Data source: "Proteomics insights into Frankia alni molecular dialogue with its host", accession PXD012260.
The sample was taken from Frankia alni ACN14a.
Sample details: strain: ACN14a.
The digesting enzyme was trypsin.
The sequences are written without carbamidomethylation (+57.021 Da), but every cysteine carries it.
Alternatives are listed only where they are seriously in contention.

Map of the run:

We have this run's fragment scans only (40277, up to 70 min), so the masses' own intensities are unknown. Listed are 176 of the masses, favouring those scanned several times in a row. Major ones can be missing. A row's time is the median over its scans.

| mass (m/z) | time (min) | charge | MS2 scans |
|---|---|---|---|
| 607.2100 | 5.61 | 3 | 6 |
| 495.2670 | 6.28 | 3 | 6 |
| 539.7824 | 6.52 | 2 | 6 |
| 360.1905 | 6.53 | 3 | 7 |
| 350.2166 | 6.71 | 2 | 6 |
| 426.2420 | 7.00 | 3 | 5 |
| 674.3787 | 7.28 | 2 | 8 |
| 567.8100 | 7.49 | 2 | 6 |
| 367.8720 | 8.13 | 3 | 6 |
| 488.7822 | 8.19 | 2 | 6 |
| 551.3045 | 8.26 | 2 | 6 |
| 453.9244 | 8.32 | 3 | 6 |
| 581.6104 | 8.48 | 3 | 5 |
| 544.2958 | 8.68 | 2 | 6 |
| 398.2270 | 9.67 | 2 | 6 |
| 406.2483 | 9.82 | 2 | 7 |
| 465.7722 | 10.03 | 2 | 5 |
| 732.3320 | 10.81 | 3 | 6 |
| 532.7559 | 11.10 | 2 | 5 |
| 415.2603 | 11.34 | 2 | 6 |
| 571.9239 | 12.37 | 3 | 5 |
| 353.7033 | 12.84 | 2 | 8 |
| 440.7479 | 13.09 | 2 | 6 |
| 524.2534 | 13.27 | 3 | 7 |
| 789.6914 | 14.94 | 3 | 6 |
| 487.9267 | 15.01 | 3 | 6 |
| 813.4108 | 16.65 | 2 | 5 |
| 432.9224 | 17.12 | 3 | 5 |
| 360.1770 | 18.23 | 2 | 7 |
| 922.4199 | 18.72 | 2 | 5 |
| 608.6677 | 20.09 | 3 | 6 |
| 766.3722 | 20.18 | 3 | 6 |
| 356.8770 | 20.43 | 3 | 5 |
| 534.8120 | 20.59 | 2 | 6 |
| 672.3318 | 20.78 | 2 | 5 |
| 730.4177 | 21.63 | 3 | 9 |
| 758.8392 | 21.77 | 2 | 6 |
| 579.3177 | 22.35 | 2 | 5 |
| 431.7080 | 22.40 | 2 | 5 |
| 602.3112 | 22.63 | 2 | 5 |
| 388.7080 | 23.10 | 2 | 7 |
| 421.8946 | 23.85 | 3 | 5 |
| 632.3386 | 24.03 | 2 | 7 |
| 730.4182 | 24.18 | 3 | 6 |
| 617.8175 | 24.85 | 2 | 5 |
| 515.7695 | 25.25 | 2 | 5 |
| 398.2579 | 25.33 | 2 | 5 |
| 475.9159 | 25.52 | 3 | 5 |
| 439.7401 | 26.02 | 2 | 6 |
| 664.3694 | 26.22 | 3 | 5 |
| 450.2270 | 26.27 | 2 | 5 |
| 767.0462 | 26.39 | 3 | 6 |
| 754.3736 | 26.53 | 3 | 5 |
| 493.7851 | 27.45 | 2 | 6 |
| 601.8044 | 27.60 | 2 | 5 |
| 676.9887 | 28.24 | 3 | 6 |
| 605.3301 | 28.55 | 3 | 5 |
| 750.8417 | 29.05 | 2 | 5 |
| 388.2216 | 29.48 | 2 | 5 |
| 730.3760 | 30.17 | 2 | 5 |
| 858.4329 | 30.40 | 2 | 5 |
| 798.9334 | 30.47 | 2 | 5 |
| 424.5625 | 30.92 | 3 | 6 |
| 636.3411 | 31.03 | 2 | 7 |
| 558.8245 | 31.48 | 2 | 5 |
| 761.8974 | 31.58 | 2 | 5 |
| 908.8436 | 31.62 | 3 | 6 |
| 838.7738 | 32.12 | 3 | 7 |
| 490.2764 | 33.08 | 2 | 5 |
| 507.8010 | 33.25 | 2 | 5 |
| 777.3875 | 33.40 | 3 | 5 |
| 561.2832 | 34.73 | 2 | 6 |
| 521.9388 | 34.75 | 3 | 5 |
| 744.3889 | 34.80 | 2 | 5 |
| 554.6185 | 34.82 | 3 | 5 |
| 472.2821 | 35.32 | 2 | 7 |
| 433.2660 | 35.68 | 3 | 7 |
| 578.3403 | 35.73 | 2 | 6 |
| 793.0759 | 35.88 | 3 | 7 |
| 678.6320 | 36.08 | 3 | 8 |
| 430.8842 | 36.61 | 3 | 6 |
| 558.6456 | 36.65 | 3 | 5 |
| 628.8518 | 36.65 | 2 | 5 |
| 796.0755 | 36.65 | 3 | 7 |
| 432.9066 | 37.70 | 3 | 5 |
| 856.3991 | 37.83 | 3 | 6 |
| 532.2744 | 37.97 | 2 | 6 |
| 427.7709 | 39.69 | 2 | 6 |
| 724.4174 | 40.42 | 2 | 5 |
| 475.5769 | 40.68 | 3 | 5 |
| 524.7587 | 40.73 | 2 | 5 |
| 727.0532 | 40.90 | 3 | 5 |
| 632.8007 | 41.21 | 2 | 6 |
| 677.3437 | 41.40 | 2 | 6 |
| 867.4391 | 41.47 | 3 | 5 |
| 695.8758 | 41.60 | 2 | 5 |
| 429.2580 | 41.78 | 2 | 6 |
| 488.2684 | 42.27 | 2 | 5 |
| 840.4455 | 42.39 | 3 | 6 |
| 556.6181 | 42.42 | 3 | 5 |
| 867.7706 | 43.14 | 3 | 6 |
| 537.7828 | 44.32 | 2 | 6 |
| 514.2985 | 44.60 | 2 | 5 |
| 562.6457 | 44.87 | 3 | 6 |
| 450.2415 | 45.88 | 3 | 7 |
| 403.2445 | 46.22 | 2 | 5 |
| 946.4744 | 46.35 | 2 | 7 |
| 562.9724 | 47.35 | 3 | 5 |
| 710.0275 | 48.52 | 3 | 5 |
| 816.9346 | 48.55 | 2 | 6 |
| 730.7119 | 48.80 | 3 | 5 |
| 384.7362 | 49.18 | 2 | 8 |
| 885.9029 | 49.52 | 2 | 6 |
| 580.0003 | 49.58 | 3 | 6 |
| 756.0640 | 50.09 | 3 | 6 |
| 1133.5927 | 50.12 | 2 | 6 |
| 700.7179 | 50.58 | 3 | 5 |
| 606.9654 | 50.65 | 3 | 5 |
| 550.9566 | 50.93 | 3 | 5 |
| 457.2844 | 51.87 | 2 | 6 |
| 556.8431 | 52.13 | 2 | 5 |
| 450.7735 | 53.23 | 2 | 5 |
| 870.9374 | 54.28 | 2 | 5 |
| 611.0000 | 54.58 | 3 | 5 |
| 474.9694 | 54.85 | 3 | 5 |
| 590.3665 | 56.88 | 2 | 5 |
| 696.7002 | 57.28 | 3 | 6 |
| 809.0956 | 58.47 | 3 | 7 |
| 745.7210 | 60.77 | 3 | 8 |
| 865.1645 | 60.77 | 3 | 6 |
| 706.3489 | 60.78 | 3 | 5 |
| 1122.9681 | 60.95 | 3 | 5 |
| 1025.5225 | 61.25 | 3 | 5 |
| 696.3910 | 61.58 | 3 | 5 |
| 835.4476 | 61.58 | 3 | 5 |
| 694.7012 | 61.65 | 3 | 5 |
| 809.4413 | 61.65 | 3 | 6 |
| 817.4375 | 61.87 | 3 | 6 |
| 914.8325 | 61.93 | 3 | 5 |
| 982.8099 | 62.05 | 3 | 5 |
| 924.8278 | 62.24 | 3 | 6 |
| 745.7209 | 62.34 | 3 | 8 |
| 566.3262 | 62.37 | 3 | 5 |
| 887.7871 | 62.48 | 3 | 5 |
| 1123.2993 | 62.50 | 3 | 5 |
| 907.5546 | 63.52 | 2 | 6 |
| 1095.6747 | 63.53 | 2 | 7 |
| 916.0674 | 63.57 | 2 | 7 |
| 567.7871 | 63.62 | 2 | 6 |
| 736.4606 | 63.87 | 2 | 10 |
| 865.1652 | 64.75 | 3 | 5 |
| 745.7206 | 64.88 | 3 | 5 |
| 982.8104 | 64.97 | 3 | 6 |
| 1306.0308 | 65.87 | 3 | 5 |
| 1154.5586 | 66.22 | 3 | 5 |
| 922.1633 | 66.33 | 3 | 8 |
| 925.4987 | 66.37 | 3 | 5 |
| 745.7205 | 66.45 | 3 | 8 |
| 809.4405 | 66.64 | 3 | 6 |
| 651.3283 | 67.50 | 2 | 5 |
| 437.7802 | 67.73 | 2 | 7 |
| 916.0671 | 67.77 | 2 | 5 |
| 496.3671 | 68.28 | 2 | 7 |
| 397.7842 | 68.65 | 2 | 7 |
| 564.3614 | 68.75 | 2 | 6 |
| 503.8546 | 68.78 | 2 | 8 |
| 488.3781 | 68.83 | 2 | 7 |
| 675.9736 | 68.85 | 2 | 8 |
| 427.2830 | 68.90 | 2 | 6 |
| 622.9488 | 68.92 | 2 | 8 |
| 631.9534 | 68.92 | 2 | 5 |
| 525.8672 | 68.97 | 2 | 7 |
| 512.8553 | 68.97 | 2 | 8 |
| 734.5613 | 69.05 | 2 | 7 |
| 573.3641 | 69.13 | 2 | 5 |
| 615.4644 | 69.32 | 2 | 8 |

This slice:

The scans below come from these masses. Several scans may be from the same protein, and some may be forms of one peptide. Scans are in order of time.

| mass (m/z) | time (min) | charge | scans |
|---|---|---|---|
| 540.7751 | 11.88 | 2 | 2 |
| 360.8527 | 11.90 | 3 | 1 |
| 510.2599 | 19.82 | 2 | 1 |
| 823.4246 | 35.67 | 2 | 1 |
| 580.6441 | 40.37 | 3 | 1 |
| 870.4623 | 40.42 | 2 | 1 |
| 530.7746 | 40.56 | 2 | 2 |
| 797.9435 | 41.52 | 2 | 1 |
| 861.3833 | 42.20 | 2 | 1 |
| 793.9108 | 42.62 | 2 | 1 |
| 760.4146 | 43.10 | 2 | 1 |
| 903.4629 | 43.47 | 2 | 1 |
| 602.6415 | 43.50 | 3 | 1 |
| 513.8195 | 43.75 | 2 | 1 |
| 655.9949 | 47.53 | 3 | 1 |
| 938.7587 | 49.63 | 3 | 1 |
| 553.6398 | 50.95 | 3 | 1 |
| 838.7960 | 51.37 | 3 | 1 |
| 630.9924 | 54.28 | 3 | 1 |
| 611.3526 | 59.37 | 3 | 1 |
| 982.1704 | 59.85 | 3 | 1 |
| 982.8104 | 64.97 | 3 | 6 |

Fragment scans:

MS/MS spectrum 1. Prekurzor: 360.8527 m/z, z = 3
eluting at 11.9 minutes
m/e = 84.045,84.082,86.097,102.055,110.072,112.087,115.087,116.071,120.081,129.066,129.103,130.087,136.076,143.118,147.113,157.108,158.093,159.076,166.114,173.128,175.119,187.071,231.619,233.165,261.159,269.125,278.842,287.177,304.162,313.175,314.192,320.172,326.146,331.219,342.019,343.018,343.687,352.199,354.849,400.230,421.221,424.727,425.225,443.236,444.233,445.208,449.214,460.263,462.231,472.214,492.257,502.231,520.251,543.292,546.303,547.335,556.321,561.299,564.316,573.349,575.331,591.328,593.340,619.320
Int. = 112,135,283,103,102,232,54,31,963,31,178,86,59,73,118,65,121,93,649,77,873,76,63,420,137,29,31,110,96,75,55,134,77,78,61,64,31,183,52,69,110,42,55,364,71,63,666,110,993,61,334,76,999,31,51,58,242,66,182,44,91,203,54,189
Top candidate: RYEAVTGER
Confidence: 99%
Source protein: Aminoglycoside phosphotransferase (FRAAL4065, Q0RIG2)
Annotated peaks: 175.12: y1, 304.16: y2, 462.23: y4, 231.62: y4(2+), 561.30: y5, 320.17: b2, 449.21: b3, 520.25: b4, 619.32: b5, 157.11: y1-H2O, 158.09: y1-NH3, 445.21: y4-NH3, 543.29: y5-H2O, 421.22: a3, 492.26: a4, 591.33: a5, 354.85: precursor-H2O(3+), 159.08: internal-TG, 187.07: internal-GE, 84.05: immonium E-H2O, 102.06: immonium E, 112.09: immonium R-NH3, 136.08: immonium Y

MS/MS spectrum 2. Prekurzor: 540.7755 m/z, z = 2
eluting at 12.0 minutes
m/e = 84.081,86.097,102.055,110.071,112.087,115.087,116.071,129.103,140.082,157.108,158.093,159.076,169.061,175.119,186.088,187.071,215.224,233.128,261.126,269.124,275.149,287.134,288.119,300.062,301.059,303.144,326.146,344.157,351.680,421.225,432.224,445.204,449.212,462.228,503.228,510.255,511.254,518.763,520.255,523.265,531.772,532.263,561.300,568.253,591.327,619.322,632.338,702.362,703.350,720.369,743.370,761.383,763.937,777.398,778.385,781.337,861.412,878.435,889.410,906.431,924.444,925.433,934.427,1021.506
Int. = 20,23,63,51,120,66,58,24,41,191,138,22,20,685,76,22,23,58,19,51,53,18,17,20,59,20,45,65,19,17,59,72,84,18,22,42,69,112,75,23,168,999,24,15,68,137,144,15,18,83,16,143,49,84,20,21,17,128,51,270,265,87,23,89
Same neutral mass as scan 1, in a different charge state and at about the same time. Shared peaks include that scan's b3, b4, b5, y1, y4 and y5.
Top candidate: RYEAVTGER
Confidence: 99%
Source protein: Aminoglycoside phosphotransferase (FRAAL4065, Q0RIG2)
Annotated peaks: 175.12: y1, 462.23: y4, 561.30: y5, 632.34: y6, 761.38: y7, 924.44: y8, 449.21: b3, 520.26: b4, 619.32: b5, 720.37: b6, 777.40: b7, 906.43: b8, 157.11: y1-H2O, 158.09: y1-NH3, 287.13: y2-NH3, 344.16: y3-NH3, 445.20: y4-NH3, 743.37: y7-H2O, 303.14: b2-NH3, 503.23: b4-NH3, 702.36: b6-H2O, 703.35: b6-NH3, 351.68: b6-H2O(2+), 889.41: b8-NH3, 421.23: a3, 591.33: a5, 878.44: a8, 531.77: precursor-H2O(2+), 532.26: precursor-NH3(2+), 159.08: internal-TG, 169.06: internal-GE-H2O, 187.07: internal-GE, 288.12: internal-TGE, 102.06: immonium E, 112.09: immonium R-NH3

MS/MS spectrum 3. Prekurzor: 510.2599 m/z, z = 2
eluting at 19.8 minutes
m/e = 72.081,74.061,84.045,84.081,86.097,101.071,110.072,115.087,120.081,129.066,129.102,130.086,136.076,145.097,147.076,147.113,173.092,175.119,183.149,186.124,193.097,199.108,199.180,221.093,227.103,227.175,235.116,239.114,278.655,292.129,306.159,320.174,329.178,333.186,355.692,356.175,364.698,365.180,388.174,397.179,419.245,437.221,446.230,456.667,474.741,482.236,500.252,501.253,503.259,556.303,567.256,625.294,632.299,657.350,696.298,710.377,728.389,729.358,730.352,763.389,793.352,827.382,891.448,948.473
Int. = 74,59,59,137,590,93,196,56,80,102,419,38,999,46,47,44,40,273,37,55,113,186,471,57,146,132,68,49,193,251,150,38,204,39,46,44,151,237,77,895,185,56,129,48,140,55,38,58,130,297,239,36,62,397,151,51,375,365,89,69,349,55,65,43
Top candidate: AGYATHIMR
Confidence: 99%
Source protein: Succinate dehydrogenase cytochrome B subunit (sdhC, Q0RE28)
Annotated peaks: 175.12: y1, 306.16: y2, 419.25: y3, 556.30: y4, 278.66: y4(2+), 657.35: y5, 329.18: y5(2+), 728.39: y6, 364.70: y6(2+), 891.45: y7, 446.23: y7(2+), 948.47: y8, 474.74: y8(2+), 129.07: b2, 292.13: b3, 320.17: y5-H2O(2+), 710.38: y6-H2O, 355.69: y6-H2O(2+), 437.22: y7-H2O(2+), 827.38: b8-H2O, 101.07: a2, 501.25: precursor-H2O(2+), 145.10: internal-AT-CO, 173.09: internal-AT, 193.10: internal-GY-CO, 221.09: internal-GY, 239.11: internal-TH, 74.06: immonium T, 86.10: immonium L/I, 110.07: immonium H, 136.08: immonium Y

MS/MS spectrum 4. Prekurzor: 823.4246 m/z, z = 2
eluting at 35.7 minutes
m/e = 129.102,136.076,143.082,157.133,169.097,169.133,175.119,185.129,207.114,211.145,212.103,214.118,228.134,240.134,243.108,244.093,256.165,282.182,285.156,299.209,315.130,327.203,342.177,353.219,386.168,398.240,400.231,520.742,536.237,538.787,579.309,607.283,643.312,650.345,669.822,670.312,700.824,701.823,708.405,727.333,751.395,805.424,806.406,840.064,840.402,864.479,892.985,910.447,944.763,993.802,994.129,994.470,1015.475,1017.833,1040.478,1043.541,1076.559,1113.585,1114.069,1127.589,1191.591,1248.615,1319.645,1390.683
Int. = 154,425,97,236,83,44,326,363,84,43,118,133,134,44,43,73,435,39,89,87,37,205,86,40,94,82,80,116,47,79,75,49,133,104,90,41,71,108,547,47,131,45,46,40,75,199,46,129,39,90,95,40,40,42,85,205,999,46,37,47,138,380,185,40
Top candidate: ALAAAGDPDLTATTTRT
Confidence: 99%
Source protein: Metal-dependent amidase/aminoacylase/carboxypeptidase (FRAAL4820, Q0RGC7)
Annotated peaks: 579.31: y5, 650.35: y6, 751.40: y7, 864.48: y8, 1076.56: y10, 538.79: y10(2+), 1191.59: y11, 1248.62: y12, 1319.65: y13, 1390.68: y14, 185.13: b2, 256.17: b3, 327.20: b4, 398.24: b5, 157.13: a2, 299.21: a4, 143.08: internal-AA, 214.12: internal-AAA, 244.09: internal-AGD, 315.13: internal-AAGD

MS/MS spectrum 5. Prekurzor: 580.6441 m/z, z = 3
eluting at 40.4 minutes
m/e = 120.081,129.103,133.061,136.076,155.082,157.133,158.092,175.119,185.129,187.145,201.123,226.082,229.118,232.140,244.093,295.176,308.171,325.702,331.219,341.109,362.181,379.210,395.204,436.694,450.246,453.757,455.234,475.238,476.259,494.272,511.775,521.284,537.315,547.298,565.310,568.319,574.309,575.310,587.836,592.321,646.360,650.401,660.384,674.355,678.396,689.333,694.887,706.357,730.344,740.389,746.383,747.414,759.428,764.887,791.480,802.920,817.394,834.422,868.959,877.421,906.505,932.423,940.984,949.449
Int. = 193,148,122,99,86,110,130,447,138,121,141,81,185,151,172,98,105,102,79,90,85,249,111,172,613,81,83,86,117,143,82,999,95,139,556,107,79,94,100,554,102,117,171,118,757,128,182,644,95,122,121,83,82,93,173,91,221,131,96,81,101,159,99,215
Top candidate: LGHSVAIIDQNAAAFGR
Confidence: 99%
Source protein: Trk system potassium uptake protein trkA (K(+)-uptake protein trkA) (FRAAL2085, Q0RP01)
Annotated peaks: 175.12: y1, 232.14: y2, 379.21: y3, 450.25: y4, 521.28: y5, 592.32: y6, 706.36: y7, 834.42: y8, 949.45: y9, 308.17: b3, 395.20: b4, 494.27: b5, 565.31: b6, 678.40: b7, 791.48: b8, 906.51: b9, 453.76: b9(2+), 158.09: y1-NH3, 362.18: y3-NH3, 689.33: y7-NH3, 817.39: y8-NH3, 932.42: y9-NH3, 476.26: b5-H2O, 547.30: b6-H2O, 660.38: b7-H2O, 746.38: b15-NH3(2+), 537.32: a6, 650.40: a7, 157.13: internal-AI-CO, 185.13: internal-AI, 201.12: internal-ID-CO, 229.12: internal-ID, 244.09: internal-DQ, 120.08: immonium F

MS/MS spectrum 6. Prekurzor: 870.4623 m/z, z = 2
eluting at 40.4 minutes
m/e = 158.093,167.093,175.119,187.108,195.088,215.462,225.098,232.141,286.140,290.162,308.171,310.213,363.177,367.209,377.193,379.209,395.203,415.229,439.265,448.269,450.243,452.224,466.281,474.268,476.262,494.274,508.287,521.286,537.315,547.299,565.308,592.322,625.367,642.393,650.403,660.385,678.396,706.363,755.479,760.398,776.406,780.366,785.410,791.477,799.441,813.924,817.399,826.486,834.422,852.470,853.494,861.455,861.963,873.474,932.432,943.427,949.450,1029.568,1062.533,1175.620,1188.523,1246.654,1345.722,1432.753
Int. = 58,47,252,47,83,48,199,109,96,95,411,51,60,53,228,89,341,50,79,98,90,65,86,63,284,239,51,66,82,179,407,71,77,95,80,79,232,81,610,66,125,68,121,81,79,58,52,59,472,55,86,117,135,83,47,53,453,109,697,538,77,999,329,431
The same neutral mass as scan 5, in a different charge state and at about the same time. Shared peaks include scan 5's y2, y3, y4, y5, y6, y7, y8 and y9.
Top candidate: LGHSVAIIDQNAAAFGR
Confidence: 99%
Source protein: Trk system potassium uptake protein trkA (K(+)-uptake protein trkA) (FRAAL2085, Q0RP01)
Annotated peaks: 175.12: y1, 232.14: y2, 379.21: y3, 450.24: y4, 521.29: y5, 592.32: y6, 706.36: y7, 834.42: y8, 949.45: y9, 1062.53: y10, 1175.62: y11, 1246.65: y12, 1345.72: y13, 1432.75: y14, 785.41: y15(2+), 813.92: y16(2+), 308.17: b3, 395.20: b4, 494.27: b5, 565.31: b6, 678.40: b7, 791.48: b8, 158.09: y1-NH3, 817.40: y8-NH3, 776.41: y15-H2O(2+), 290.16: b3-H2O, 377.19: b4-H2O, 476.26: b5-H2O, 547.30: b6-H2O, 660.39: b7-H2O, 367.21: a4, 537.32: a6, 650.40: a7, 861.46: precursor-H2O(2+), 167.09: internal-GH-CO, 187.11: internal-SV, 195.09: internal-GH, 225.10: internal-HS, 861.96: precursor-H2O(2+) M+1

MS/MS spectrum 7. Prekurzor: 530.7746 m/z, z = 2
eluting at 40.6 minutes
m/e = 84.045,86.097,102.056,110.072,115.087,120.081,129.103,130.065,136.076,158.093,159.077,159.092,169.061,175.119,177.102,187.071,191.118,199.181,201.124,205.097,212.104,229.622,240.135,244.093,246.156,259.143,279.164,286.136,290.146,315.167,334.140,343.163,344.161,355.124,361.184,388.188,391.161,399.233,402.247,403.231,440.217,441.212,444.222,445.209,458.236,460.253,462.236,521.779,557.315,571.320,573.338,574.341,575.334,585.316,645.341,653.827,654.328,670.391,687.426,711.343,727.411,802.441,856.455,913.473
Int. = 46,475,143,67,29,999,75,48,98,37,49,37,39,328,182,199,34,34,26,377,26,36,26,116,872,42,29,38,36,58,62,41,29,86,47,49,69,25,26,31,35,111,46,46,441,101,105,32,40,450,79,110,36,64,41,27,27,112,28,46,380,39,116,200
Top candidate: FGEGVLPDAR
Confidence: 99%
Source protein: Trk system potassium uptake protein trkA (K(+)-uptake protein trkA) (FRAAL2085, Q0RP01)
Annotated peaks: 175.12: y1, 246.16: y2, 361.18: y3, 458.24: y4, 571.32: y5, 670.39: y6, 727.41: y7, 856.46: y8, 913.47: y9, 205.10: b2, 334.14: b3, 391.16: b4, 158.09: y1-NH3, 344.16: y3-NH3, 441.21: y4-NH3, 177.10: a2, 159.08: internal-GE-CO, 169.06: internal-GE-H2O, 187.07: internal-GE, 244.09: internal-GEG, 343.16: internal-GEGV, 84.05: immonium E-H2O, 86.10: immonium L/I, 102.06: immonium E, 120.08: immonium F

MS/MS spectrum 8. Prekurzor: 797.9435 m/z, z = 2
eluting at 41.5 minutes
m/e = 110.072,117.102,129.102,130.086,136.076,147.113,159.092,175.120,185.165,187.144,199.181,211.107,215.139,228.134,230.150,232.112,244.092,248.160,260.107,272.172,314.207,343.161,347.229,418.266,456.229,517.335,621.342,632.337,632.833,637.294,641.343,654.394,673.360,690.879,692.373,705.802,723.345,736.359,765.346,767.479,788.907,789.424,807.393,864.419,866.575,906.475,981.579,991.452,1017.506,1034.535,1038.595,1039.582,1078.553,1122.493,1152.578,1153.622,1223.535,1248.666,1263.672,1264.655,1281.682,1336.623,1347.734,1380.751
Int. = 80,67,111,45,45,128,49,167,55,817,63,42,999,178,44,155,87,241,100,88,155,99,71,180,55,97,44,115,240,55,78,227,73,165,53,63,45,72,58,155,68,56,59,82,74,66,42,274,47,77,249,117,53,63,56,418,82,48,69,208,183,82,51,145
Top candidate: TLVQDGDVLHVAVTK
Confidence: 99%
Source protein: Trk system potassium uptake protein trkA (K(+)-uptake protein trkA) (FRAAL2085, Q0RP01)
Annotated peaks: 147.11: y1, 248.16: y2, 347.23: y3, 418.27: y4, 517.34: y5, 654.39: y6, 767.48: y7, 981.58: y9, 1038.60: y10, 1153.62: y11, 1281.68: y12, 641.34: y12(2+), 1380.75: y13, 690.88: y13(2+), 215.14: b2, 314.21: b3, 1078.55: b10, 1248.67: b12, 1347.73: b13, 129.10: y1-H2O, 130.09: y1-NH3, 230.15: y2-H2O, 1263.67: y12-H2O, 1264.66: y12-NH3, 632.34: y12-H2O(2+), 632.83: y12-NH3(2+), 187.14: a2, 789.42: precursor-NH3(2+), 228.13: internal-VQ, 244.09: internal-QD, 343.16: internal-VQD, 110.07: immonium H

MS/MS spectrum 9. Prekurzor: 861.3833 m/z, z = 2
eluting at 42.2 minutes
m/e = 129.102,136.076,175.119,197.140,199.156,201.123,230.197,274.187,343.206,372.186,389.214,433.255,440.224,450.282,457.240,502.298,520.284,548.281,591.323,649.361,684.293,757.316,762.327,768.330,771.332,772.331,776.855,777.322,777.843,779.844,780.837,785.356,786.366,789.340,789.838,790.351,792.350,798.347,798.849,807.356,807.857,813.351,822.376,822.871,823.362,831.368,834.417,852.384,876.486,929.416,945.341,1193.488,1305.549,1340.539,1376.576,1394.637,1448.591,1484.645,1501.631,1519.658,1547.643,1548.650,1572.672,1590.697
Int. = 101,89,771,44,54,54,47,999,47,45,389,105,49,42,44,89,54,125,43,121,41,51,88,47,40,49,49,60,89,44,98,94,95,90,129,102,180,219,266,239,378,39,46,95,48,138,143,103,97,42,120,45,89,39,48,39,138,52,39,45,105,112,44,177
Top candidate: no confident match

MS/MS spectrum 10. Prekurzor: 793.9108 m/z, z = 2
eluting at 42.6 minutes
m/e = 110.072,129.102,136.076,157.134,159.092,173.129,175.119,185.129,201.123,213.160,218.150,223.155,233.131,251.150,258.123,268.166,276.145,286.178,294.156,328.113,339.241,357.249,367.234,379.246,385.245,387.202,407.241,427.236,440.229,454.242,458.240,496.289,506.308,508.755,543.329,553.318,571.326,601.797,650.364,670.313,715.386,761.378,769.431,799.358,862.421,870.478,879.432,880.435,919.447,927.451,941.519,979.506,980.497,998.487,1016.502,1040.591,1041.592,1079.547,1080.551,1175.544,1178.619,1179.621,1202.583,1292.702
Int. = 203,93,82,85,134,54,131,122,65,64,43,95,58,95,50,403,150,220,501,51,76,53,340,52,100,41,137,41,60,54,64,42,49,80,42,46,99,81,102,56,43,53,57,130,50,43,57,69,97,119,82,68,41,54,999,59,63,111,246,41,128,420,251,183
Top candidate: ALTVWPGTGSQAAEKA
Confidence: 99%
Source protein: CSD domain-containing protein (FRAAL4246, Q0RHY5)
Annotated peaks: 218.15: y2, 761.38: y8, 862.42: y9, 919.45: y10, 1016.50: y11, 508.76: y11(2+), 1202.58: y12, 601.80: y12(2+), 185.13: b2, 286.18: b3, 385.25: b4, 571.33: b5, 201.12: y2-NH3, 998.49: y11-H2O, 268.17: b3-H2O, 367.23: b4-H2O, 553.32: b5-H2O, 650.36: b6-H2O, 1080.55: b11-H2O, 157.13: a2, 357.25: a4, 543.33: a5, 387.20: internal-TVW, 440.23: internal-VWPG, 159.09: immonium W
Probably co-isolated: M[+15.9949]LQQETPDDYVVATGVTHSIR [z=3] - 175.12: y1, 769.43: y7, 870.48: y8, 941.52: y9, 1040.59: y10

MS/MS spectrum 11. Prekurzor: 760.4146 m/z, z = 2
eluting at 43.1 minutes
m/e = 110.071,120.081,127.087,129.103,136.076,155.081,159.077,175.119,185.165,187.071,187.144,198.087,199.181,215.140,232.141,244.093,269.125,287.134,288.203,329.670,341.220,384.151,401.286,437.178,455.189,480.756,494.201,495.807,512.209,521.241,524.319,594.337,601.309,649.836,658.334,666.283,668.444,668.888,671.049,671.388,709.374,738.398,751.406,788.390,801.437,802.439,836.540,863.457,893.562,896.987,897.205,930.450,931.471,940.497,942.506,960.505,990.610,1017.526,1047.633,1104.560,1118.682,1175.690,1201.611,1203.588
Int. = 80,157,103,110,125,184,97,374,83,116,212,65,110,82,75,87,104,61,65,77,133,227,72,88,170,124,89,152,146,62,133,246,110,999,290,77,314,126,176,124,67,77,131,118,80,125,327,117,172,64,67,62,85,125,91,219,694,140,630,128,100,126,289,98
Top candidate: GTGEGAGPGPAPAVLLR
Confidence: 99%
Source protein: Metal-dependent amidase/aminoacylase/carboxypeptidase (FRAAL4820, Q0RGC7)
Annotated peaks: 175.12: y1, 288.20: y2, 401.29: y3, 668.44: y6, 836.54: y8, 893.56: y9, 990.61: y10, 495.81: y10(2+), 1047.63: y11, 524.32: y11(2+), 1118.68: y12, 1175.69: y13, 159.08: b2, 198.09: b3-H2O, 384.15: b5-H2O, 455.19: b6-H2O, 512.21: b7-H2O, 666.28: b9-H2O, 751.41: precursor-H2O(2+), 244.09: internal-GEG

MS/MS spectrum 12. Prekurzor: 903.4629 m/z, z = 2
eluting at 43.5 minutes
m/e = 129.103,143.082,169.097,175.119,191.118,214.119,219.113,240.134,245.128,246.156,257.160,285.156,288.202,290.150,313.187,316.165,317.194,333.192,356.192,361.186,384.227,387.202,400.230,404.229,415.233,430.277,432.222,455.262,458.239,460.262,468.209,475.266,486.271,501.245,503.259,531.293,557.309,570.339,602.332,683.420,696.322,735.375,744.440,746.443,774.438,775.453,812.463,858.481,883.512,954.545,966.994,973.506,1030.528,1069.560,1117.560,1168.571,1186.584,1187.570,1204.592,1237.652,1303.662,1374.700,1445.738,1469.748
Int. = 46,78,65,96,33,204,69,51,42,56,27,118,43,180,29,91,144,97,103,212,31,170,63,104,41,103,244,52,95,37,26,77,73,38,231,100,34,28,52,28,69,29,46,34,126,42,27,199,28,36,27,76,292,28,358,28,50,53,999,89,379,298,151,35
Top candidate: AAAFAAVSSGDNSNIIAAR
Confidence: 99%
Source protein: Trk system potassium uptake protein trkA (K(+)-uptake protein trkA) (FRAAL2085, Q0RP01)
Annotated peaks: 175.12: y1, 246.16: y2, 317.19: y3, 430.28: y4, 744.44: y7, 858.48: y8, 973.51: y9, 1030.53: y10, 1117.56: y11, 1204.59: y12, 1303.66: y13, 1374.70: y14, 1445.74: y15, 143.08: b2, 214.12: b3, 361.19: b4, 432.22: b5, 503.26: b6, 602.33: b7, 1186.58: y12-H2O, 1187.57: y12-NH3, 333.19: a4, 404.23: a5, 475.27: a6, 191.12: internal-AF-CO, 219.11: internal-AF, 290.15: internal-AAF

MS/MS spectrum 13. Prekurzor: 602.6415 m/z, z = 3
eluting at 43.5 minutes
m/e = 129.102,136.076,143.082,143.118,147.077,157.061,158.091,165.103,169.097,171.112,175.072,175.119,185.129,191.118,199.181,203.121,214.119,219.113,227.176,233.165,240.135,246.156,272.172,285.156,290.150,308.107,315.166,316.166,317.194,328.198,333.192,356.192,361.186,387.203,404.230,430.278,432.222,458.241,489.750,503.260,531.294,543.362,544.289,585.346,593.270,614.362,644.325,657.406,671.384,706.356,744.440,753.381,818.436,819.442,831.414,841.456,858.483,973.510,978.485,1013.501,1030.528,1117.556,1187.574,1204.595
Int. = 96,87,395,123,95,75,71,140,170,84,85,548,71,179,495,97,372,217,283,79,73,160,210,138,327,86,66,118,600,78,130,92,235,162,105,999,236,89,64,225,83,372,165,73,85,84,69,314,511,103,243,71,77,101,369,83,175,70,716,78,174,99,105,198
Same neutral mass as scan 12, in a different charge state and at about the same time. Recurring here: scan 12's y3, y4, y7, y8, y9, y10, y11 and y12.
Top candidate: AAAFAAVSSGDNSNIIAAR
Confidence: 99%
Source protein: Trk system potassium uptake protein trkA (K(+)-uptake protein trkA) (FRAAL2085, Q0RP01)
Annotated peaks: 175.12: y1, 246.16: y2, 317.19: y3, 430.28: y4, 543.36: y5, 657.41: y6, 744.44: y7, 858.48: y8, 973.51: y9, 1030.53: y10, 1117.56: y11, 1204.60: y12, 143.08: b2, 214.12: b3, 361.19: b4, 432.22: b5, 503.26: b6, 158.09: y1-NH3, 841.46: y8-NH3, 1013.50: y10-NH3, 1187.57: y12-NH3, 333.19: a4, 404.23: a5, 143.12: internal-AV-CO, 147.08: internal-SS-CO, 157.06: internal-SS-H2O, 171.11: internal-AV, 175.07: internal-SS, 185.13: internal-IA, 191.12: internal-AF-CO, 219.11: internal-AF, 290.15: internal-AAF, 315.17: internal-SNI
Probably co-isolated: IIFCGGTAIPR [z=2] - 227.18: b2, 272.17: y2, 614.36: y6, 671.38: y7, 831.41: y8, 978.49: y9

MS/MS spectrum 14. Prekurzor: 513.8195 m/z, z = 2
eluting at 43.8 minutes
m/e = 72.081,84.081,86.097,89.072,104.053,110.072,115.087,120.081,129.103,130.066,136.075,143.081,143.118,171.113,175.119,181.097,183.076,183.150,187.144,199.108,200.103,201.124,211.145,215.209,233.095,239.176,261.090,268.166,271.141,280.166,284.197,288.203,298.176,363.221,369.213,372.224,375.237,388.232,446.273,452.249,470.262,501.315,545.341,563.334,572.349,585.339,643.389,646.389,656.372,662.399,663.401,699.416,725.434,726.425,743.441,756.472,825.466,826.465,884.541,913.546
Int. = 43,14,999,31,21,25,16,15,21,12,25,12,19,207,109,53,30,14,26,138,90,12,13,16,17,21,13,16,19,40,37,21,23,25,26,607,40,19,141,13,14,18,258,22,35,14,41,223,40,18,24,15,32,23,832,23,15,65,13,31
Top candidate: LGIPTVATVR
Confidence: 99%
Source protein: Trk system potassium uptake protein trkA (K(+)-uptake protein trkA) (FRAAL2085, Q0RP01)
Annotated peaks: 175.12: y1, 375.24: y3, 446.27: y4, 545.34: y5, 646.39: y6, 743.44: y7, 372.22: y7(2+), 913.55: y9, 171.11: b2, 284.20: b3, 725.43: y7-H2O, 363.22: y7-H2O(2+), 143.12: a2, 181.10: internal-PT-H2O, 183.15: internal-IP-CO, 199.11: internal-PT, 201.12: internal-TV, 211.15: internal-IP, 268.17: internal-GIP, 280.17: internal-PTV-H2O, 298.18: internal-PTV, 369.21: internal-GIPT, 470.26: internal-PTVAT, 72.08: immonium V, 86.10: immonium L/I

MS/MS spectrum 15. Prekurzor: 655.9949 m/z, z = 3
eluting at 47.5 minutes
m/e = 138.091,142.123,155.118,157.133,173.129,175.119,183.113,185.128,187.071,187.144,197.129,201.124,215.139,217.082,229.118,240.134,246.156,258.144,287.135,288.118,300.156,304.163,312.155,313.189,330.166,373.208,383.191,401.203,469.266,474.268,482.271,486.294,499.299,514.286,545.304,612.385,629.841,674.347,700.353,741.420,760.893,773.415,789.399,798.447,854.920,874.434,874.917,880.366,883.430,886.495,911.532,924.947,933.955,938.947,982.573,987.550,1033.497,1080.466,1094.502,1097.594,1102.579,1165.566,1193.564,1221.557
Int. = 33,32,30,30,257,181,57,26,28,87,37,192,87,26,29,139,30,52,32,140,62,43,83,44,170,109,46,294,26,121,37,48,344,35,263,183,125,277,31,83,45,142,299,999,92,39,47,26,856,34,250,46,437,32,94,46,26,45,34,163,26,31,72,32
Top candidate: VTGMGFDRDTLVEAGIER
Confidence: 99%
Source protein: Trk system potassium uptake protein trkA (K(+)-uptake protein trkA) (FRAAL2085, Q0RP01)
Annotated peaks: 175.12: y1, 304.16: y2, 474.27: y4, 545.30: y5, 674.35: y6, 773.42: y7, 886.50: y8, 987.55: y9, 1102.58: y10, 629.84: y11(2+), 760.89: y13(2+), 789.40: y14(2+), 854.92: y15(2+), 883.43: y16(2+), 933.96: y17(2+), 201.12: b2, 258.14: b3, 1193.56: b11, 287.14: y2-NH3, 874.92: y16-NH3(2+), 924.95: y17-H2O(2+), 183.11: b2-H2O, 240.13: b3-H2O, 173.13: a2, 1165.57: a11, 217.08: internal-DT, 229.12: internal-VE, 300.16: internal-VEA
Probably co-isolated: LTDAIGEIPGVAR [z=2] - 215.14: b2, 246.16: y2, 330.17: b3, 401.20: b4, 499.30: y5, 514.29: b5, 612.39: y6, 700.35: b7, 741.42: y7, 798.45: y8, 911.53: y9, 982.57: y10, 1097.59: y11

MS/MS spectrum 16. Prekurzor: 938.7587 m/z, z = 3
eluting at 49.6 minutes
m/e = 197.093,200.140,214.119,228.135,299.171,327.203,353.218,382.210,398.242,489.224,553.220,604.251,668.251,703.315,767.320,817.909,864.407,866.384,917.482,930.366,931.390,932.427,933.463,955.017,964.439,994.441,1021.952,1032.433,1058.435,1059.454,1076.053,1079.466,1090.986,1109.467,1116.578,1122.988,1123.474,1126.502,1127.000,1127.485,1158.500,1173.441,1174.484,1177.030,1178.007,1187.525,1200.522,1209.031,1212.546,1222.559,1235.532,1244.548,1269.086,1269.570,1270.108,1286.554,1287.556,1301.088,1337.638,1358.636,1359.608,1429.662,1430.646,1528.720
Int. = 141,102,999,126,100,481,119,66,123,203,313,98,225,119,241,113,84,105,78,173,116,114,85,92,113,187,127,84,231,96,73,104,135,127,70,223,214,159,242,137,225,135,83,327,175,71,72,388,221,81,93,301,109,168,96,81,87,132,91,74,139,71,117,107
Top candidate: VNLATASDDAERDAVLDQYVDAM[+15.9949]CR
Confidence: 99%
Source protein: Aminoglycoside phosphotransferase (FRAAL4065, Q0RIG2)
Annotated peaks: 553.22: y4, 668.25: y5, 767.32: y6, 1058.44: y8, 1286.55: y10, 864.41: y14(2+), 964.44: y16(2+), 1021.95: y17(2+), 1079.47: y18(2+), 1122.99: y19(2+), 1158.50: y20(2+), 1209.03: y21(2+), 1244.55: y22(2+), 1301.09: y23(2+), 214.12: b2, 327.20: b3, 398.24: b4, 1358.64: b13, 1429.66: b14, 1528.72: b15, 489.22: y4-CH4SO, 604.25: y5-CH4SO, 866.38: y7-CH4SO, 994.44: y8-CH4SO, 1109.47: y9-CH4SO, 1222.56: y10-CH4SO, 1090.99: y19-CH4SO(2+), 1126.50: y20-CH4SO(2+), 1177.03: y21-CH4SO(2+), 1200.52: y21-NH3(2+), 1212.55: y22-CH4SO(2+), 1235.53: y22-H2O(2+), 1269.09: y23-CH4SO(2+), 197.09: b2-NH3, 200.14: internal-NL-CO, 228.14: internal-NL, 299.17: internal-NLA, 1127.00: y20-CH4SO(2+) M+1, 1287.56: y10 M+1

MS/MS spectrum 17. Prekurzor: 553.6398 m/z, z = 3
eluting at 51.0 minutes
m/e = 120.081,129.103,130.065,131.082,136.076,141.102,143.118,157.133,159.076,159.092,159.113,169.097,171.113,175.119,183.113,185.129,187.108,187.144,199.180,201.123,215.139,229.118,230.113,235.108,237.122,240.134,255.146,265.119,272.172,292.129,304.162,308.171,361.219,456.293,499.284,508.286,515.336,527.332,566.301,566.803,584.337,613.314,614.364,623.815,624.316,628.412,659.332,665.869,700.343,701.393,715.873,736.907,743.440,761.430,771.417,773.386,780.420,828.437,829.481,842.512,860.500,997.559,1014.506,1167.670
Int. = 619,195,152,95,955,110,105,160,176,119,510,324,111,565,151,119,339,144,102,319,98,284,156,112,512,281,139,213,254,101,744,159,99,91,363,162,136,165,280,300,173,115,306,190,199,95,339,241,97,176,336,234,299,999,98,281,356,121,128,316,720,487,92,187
Top candidate: VSAAYGLHVFSAALPR
Confidence: 99%
Source protein: Metal-dependent amidase/aminoacylase/carboxypeptidase (FRAAL4820, Q0RGC7)
Annotated peaks: 175.12: y1, 272.17: y2, 456.29: y4, 527.33: y5, 614.36: y6, 761.43: y7, 860.50: y8, 997.56: y9, 499.28: y9(2+), 1167.67: y11, 584.34: y11(2+), 665.87: y12(2+), 701.39: y13(2+), 736.91: y14(2+), 780.42: y15(2+), 187.11: b2, 255.15: y2-NH3, 771.42: y15-H2O(2+), 169.10: b2-H2O, 240.13: b3-H2O, 159.11: a2, 131.08: internal-SA-CO, 143.12: internal-GL-CO, 157.13: internal-AL-CO, 159.08: internal-SA, 171.11: internal-GL, 185.13: internal-AL, 230.11: internal-SAA, 235.11: internal-AY, 292.13: internal-AYG, 308.17: internal-GLH, 120.08: immonium F, 136.08: immonium Y

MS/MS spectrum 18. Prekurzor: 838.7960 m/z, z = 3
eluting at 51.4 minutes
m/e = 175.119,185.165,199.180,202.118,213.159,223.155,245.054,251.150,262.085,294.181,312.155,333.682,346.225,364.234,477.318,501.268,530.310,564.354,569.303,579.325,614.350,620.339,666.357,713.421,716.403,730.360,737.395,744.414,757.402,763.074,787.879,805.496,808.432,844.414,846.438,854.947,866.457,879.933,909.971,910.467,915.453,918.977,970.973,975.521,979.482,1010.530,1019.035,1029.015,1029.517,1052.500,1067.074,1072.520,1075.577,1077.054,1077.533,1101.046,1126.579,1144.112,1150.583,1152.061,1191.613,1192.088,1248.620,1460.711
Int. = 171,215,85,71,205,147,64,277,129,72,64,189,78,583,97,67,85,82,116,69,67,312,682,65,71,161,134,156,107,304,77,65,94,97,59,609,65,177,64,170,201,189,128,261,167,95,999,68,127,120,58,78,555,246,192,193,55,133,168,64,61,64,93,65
Top candidate: LIHLSLQPLSGDAWQAGGQPLRR via the M+1 peak
Confidence: 90%
Source protein: Aminoglycoside phosphotransferase (FRAAL4065, Q0RIG2)
Annotated peaks: 175.12: y1, 620.34: y11(2+), 854.95: y16(2+), 918.98: y17(2+), 975.52: y18(2+), 1019.04: y19(2+), 1075.58: y20(2+), 1144.11: y21(2+), 763.07: y21(3+), 364.23: b3, 477.32: b4, 564.35: b5, 805.50: b7, 846.44: y16-NH3(2+), 909.97: y17-H2O(2+), 910.47: y17-NH3(2+), 1010.53: y19-NH3(2+), 346.23: b3-H2O, 199.18: a2, 223.16: internal-IH-CO, 251.15: internal-IH

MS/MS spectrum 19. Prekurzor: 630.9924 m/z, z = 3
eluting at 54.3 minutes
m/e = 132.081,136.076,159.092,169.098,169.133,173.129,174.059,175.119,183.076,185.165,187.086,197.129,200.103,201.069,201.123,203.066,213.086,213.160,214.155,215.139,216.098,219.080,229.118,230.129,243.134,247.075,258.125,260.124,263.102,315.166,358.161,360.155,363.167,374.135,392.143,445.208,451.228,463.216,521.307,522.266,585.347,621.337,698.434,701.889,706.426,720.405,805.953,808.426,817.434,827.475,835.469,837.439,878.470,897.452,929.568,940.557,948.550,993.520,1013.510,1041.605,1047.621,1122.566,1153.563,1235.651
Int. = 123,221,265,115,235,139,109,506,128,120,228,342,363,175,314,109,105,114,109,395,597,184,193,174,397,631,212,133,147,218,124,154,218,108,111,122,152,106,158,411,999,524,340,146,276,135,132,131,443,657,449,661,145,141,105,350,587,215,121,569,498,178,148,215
Top candidate: AWLERELDGTVVAFER
Confidence: 99%
Source protein: Aminoglycoside phosphotransferase (FRAAL4065, Q0RIG2)
Annotated peaks: 175.12: y1, 451.23: y3, 522.27: y4, 621.34: y5, 720.41: y6, 878.47: y8, 1235.65: y11, 817.43: y14(2+), 258.13: b2, 1013.51: b8, 808.43: y14-H2O(2+), 1153.56: b10-H2O, 230.13: a2, 358.16: internal-ELD, 159.09: immonium W
Probably co-isolated: SQVLETVALFR [z=2] - 216.10: b2, 315.17: b3, 706.43: y6, 835.47: y7, 948.55: y8, 1047.62: y9

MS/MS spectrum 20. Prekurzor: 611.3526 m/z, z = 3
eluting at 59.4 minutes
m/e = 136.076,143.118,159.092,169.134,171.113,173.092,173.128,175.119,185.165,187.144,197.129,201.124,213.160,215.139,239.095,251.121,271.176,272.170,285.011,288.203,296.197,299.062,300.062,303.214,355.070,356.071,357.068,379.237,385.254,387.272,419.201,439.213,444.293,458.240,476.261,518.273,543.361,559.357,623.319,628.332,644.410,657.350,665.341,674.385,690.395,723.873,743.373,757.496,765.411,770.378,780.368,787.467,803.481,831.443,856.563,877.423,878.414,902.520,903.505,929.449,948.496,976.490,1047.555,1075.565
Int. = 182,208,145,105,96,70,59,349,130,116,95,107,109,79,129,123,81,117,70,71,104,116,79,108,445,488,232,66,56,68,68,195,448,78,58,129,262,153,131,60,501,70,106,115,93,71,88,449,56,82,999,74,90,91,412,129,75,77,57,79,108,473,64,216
Top candidate: RFDVFDPVVLTVGVLR
Confidence: 99%
Source protein: Metal-dependent amidase/aminoacylase/carboxypeptidase (FRAAL4820, Q0RGC7)
Annotated peaks: 175.12: y1, 288.20: y2, 387.27: y3, 444.29: y4, 543.36: y5, 644.41: y6, 757.50: y7, 856.56: y8, 419.20: b3, 518.27: b4, 665.34: b5, 780.37: b6, 877.42: b7, 439.21: b7(2+), 976.49: b8, 1075.57: b9, 271.18: y2-NH3, 948.50: a8, 169.13: internal-PV-CO, 173.13: internal-TV-CO, 185.17: internal-VL-CO, 187.14: internal-LT-CO, 197.13: internal-PV, 201.12: internal-TV, 213.16: internal-VL, 215.14: internal-LT, 296.20: internal-PVV

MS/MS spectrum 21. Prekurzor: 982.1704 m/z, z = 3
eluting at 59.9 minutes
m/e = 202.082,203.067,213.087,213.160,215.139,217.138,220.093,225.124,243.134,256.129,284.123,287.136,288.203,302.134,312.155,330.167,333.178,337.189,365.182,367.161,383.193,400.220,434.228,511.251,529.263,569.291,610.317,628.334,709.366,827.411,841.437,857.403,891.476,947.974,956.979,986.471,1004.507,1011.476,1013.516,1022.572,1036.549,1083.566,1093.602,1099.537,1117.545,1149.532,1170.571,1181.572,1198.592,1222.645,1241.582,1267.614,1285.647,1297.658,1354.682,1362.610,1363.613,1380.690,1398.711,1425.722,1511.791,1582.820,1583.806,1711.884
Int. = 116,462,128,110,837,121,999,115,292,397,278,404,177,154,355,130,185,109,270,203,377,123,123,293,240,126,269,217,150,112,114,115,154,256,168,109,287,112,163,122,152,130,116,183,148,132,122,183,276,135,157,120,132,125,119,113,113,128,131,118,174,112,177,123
Top candidate: EISAQVDGGFISVTHQGVSILAETATLSN
Confidence: 90%
Source protein: ATP synthase epsilon chain (ATP synthase F1 sector epsilon subunit) (Partial) (atpC, Q0RDB5)
Annotated peaks: 220.09: y2, 333.18: y3, 434.23: y4, 243.13: b2, 330.17: b3, 529.26: b5, 628.33: b6, 857.40: b9, 1117.55: b11, 956.98: b19(2+), 1013.52: b20(2+), 202.08: y2-H2O, 203.07: y2-NH3, 225.12: b2-H2O, 312.16: b3-H2O, 383.19: b4-H2O, 511.25: b5-H2O, 610.32: b6-H2O, 1099.54: b11-H2O, 1285.65: b13-H2O, 947.97: b19-H2O(2+), 1004.51: b20-H2O(2+), 1297.66: b26-H2O(2+), 1354.68: b27-NH3(2+), 215.14: a2, 284.12: internal-AET-H2O, 287.14: internal-SAQ, 302.13: internal-AET, 400.22: internal-ISAQ

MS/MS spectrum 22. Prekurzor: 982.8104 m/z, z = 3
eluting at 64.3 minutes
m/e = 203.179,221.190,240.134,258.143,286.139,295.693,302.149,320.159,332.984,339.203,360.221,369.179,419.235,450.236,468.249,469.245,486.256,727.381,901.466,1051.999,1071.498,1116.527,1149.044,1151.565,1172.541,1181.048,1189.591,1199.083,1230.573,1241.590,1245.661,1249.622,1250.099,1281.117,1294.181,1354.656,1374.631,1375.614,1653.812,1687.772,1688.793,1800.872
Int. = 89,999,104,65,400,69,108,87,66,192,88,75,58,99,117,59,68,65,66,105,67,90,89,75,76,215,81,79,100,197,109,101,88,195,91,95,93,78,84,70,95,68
Top candidate: not identified

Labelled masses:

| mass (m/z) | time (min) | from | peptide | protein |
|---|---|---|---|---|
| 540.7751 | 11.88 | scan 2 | RYEAVTGER | Aminoglycoside phosphotransferase (Q0RIG2) |
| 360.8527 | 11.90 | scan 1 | RYEAVTGER | Aminoglycoside phosphotransferase (Q0RIG2) |
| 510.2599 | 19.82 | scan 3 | AGYATHIMR | sdhC |
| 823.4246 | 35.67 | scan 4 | ALAAAGDPDLTATTTRT | Metal-dependent amidase/aminoacylase/carboxypeptidase (Q0RGC7) |
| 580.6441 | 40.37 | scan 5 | LGHSVAIIDQNAAAFGR | Trk system potassium uptake protein trkA (K(+)-uptake protein trkA) (Q0RP01) |
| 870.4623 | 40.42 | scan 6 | LGHSVAIIDQNAAAFGR | Trk system potassium uptake protein trkA (K(+)-uptake protein trkA) (Q0RP01) |
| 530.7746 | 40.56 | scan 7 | FGEGVLPDAR | Trk system potassium uptake protein trkA (K(+)-uptake protein trkA) (Q0RP01) |
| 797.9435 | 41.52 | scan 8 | TLVQDGDVLHVAVTK | Trk system potassium uptake protein trkA (K(+)-uptake protein trkA) (Q0RP01) |
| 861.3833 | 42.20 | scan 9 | unlabelled | - |
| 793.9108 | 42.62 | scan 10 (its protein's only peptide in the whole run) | ALTVWPGTGSQAAEKA | CSD domain-containing protein (Q0RHY5) (rests on one peptide) |
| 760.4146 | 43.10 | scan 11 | GTGEGAGPGPAPAVLLR | Metal-dependent amidase/aminoacylase/carboxypeptidase (Q0RGC7) |
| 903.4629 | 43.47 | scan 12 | AAAFAAVSSGDNSNIIAAR | Trk system potassium uptake protein trkA (K(+)-uptake protein trkA) (Q0RP01) |
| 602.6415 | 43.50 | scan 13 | AAAFAAVSSGDNSNIIAAR | Trk system potassium uptake protein trkA (K(+)-uptake protein trkA) (Q0RP01) |
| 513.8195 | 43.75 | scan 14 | LGIPTVATVR | Trk system potassium uptake protein trkA (K(+)-uptake protein trkA) (Q0RP01) |
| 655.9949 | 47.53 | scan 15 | VTGMGFDRDTLVEAGIER | Trk system potassium uptake protein trkA (K(+)-uptake protein trkA) (Q0RP01) |
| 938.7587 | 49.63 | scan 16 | VNLATASDDAERDAVLDQYVDAM[+15.9949]CR | Aminoglycoside phosphotransferase (Q0RIG2) |
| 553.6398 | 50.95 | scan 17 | VSAAYGLHVFSAALPR | Metal-dependent amidase/aminoacylase/carboxypeptidase (Q0RGC7) |
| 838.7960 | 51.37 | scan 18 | LIHLSLQPLSGDAWQAGGQPLRR via the M+1 peak | Aminoglycoside phosphotransferase (Q0RIG2) |
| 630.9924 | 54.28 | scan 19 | AWLERELDGTVVAFER | Aminoglycoside phosphotransferase (Q0RIG2) |
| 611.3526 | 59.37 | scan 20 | RFDVFDPVVLTVGVLR | Metal-dependent amidase/aminoacylase/carboxypeptidase (Q0RGC7) |
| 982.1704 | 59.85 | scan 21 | EISAQVDGGFISVTHQGVSILAETATLSN | atpC |
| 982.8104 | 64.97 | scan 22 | unlabelled | - |

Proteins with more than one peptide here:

- Scans 1, 2, 16, 18 and 19: 4 peptides of Aminoglycoside phosphotransferase (FRAAL4065, Q0RIG2). These scans cover residues 9-24, 100-124, 244-252 and 437-459 of its 459 residues.
- Scans 4, 11, 17 and 20: 4 peptides of Metal-dependent amidase/aminoacylase/carboxypeptidase (FRAAL4820, Q0RGC7). These scans cover residues 62-78, 162-177, 232-247 and 397-413 of its 413 residues.
- Scans 5, 6, 7, 8, 12, 13, 14 and 15: 6 peptides of Trk system potassium uptake protein trkA (K(+)-uptake protein trkA) (FRAAL2085, Q0RP01). These scans cover residues 37-53, 63-99, 126-135 and 194-218 of its 235 residues.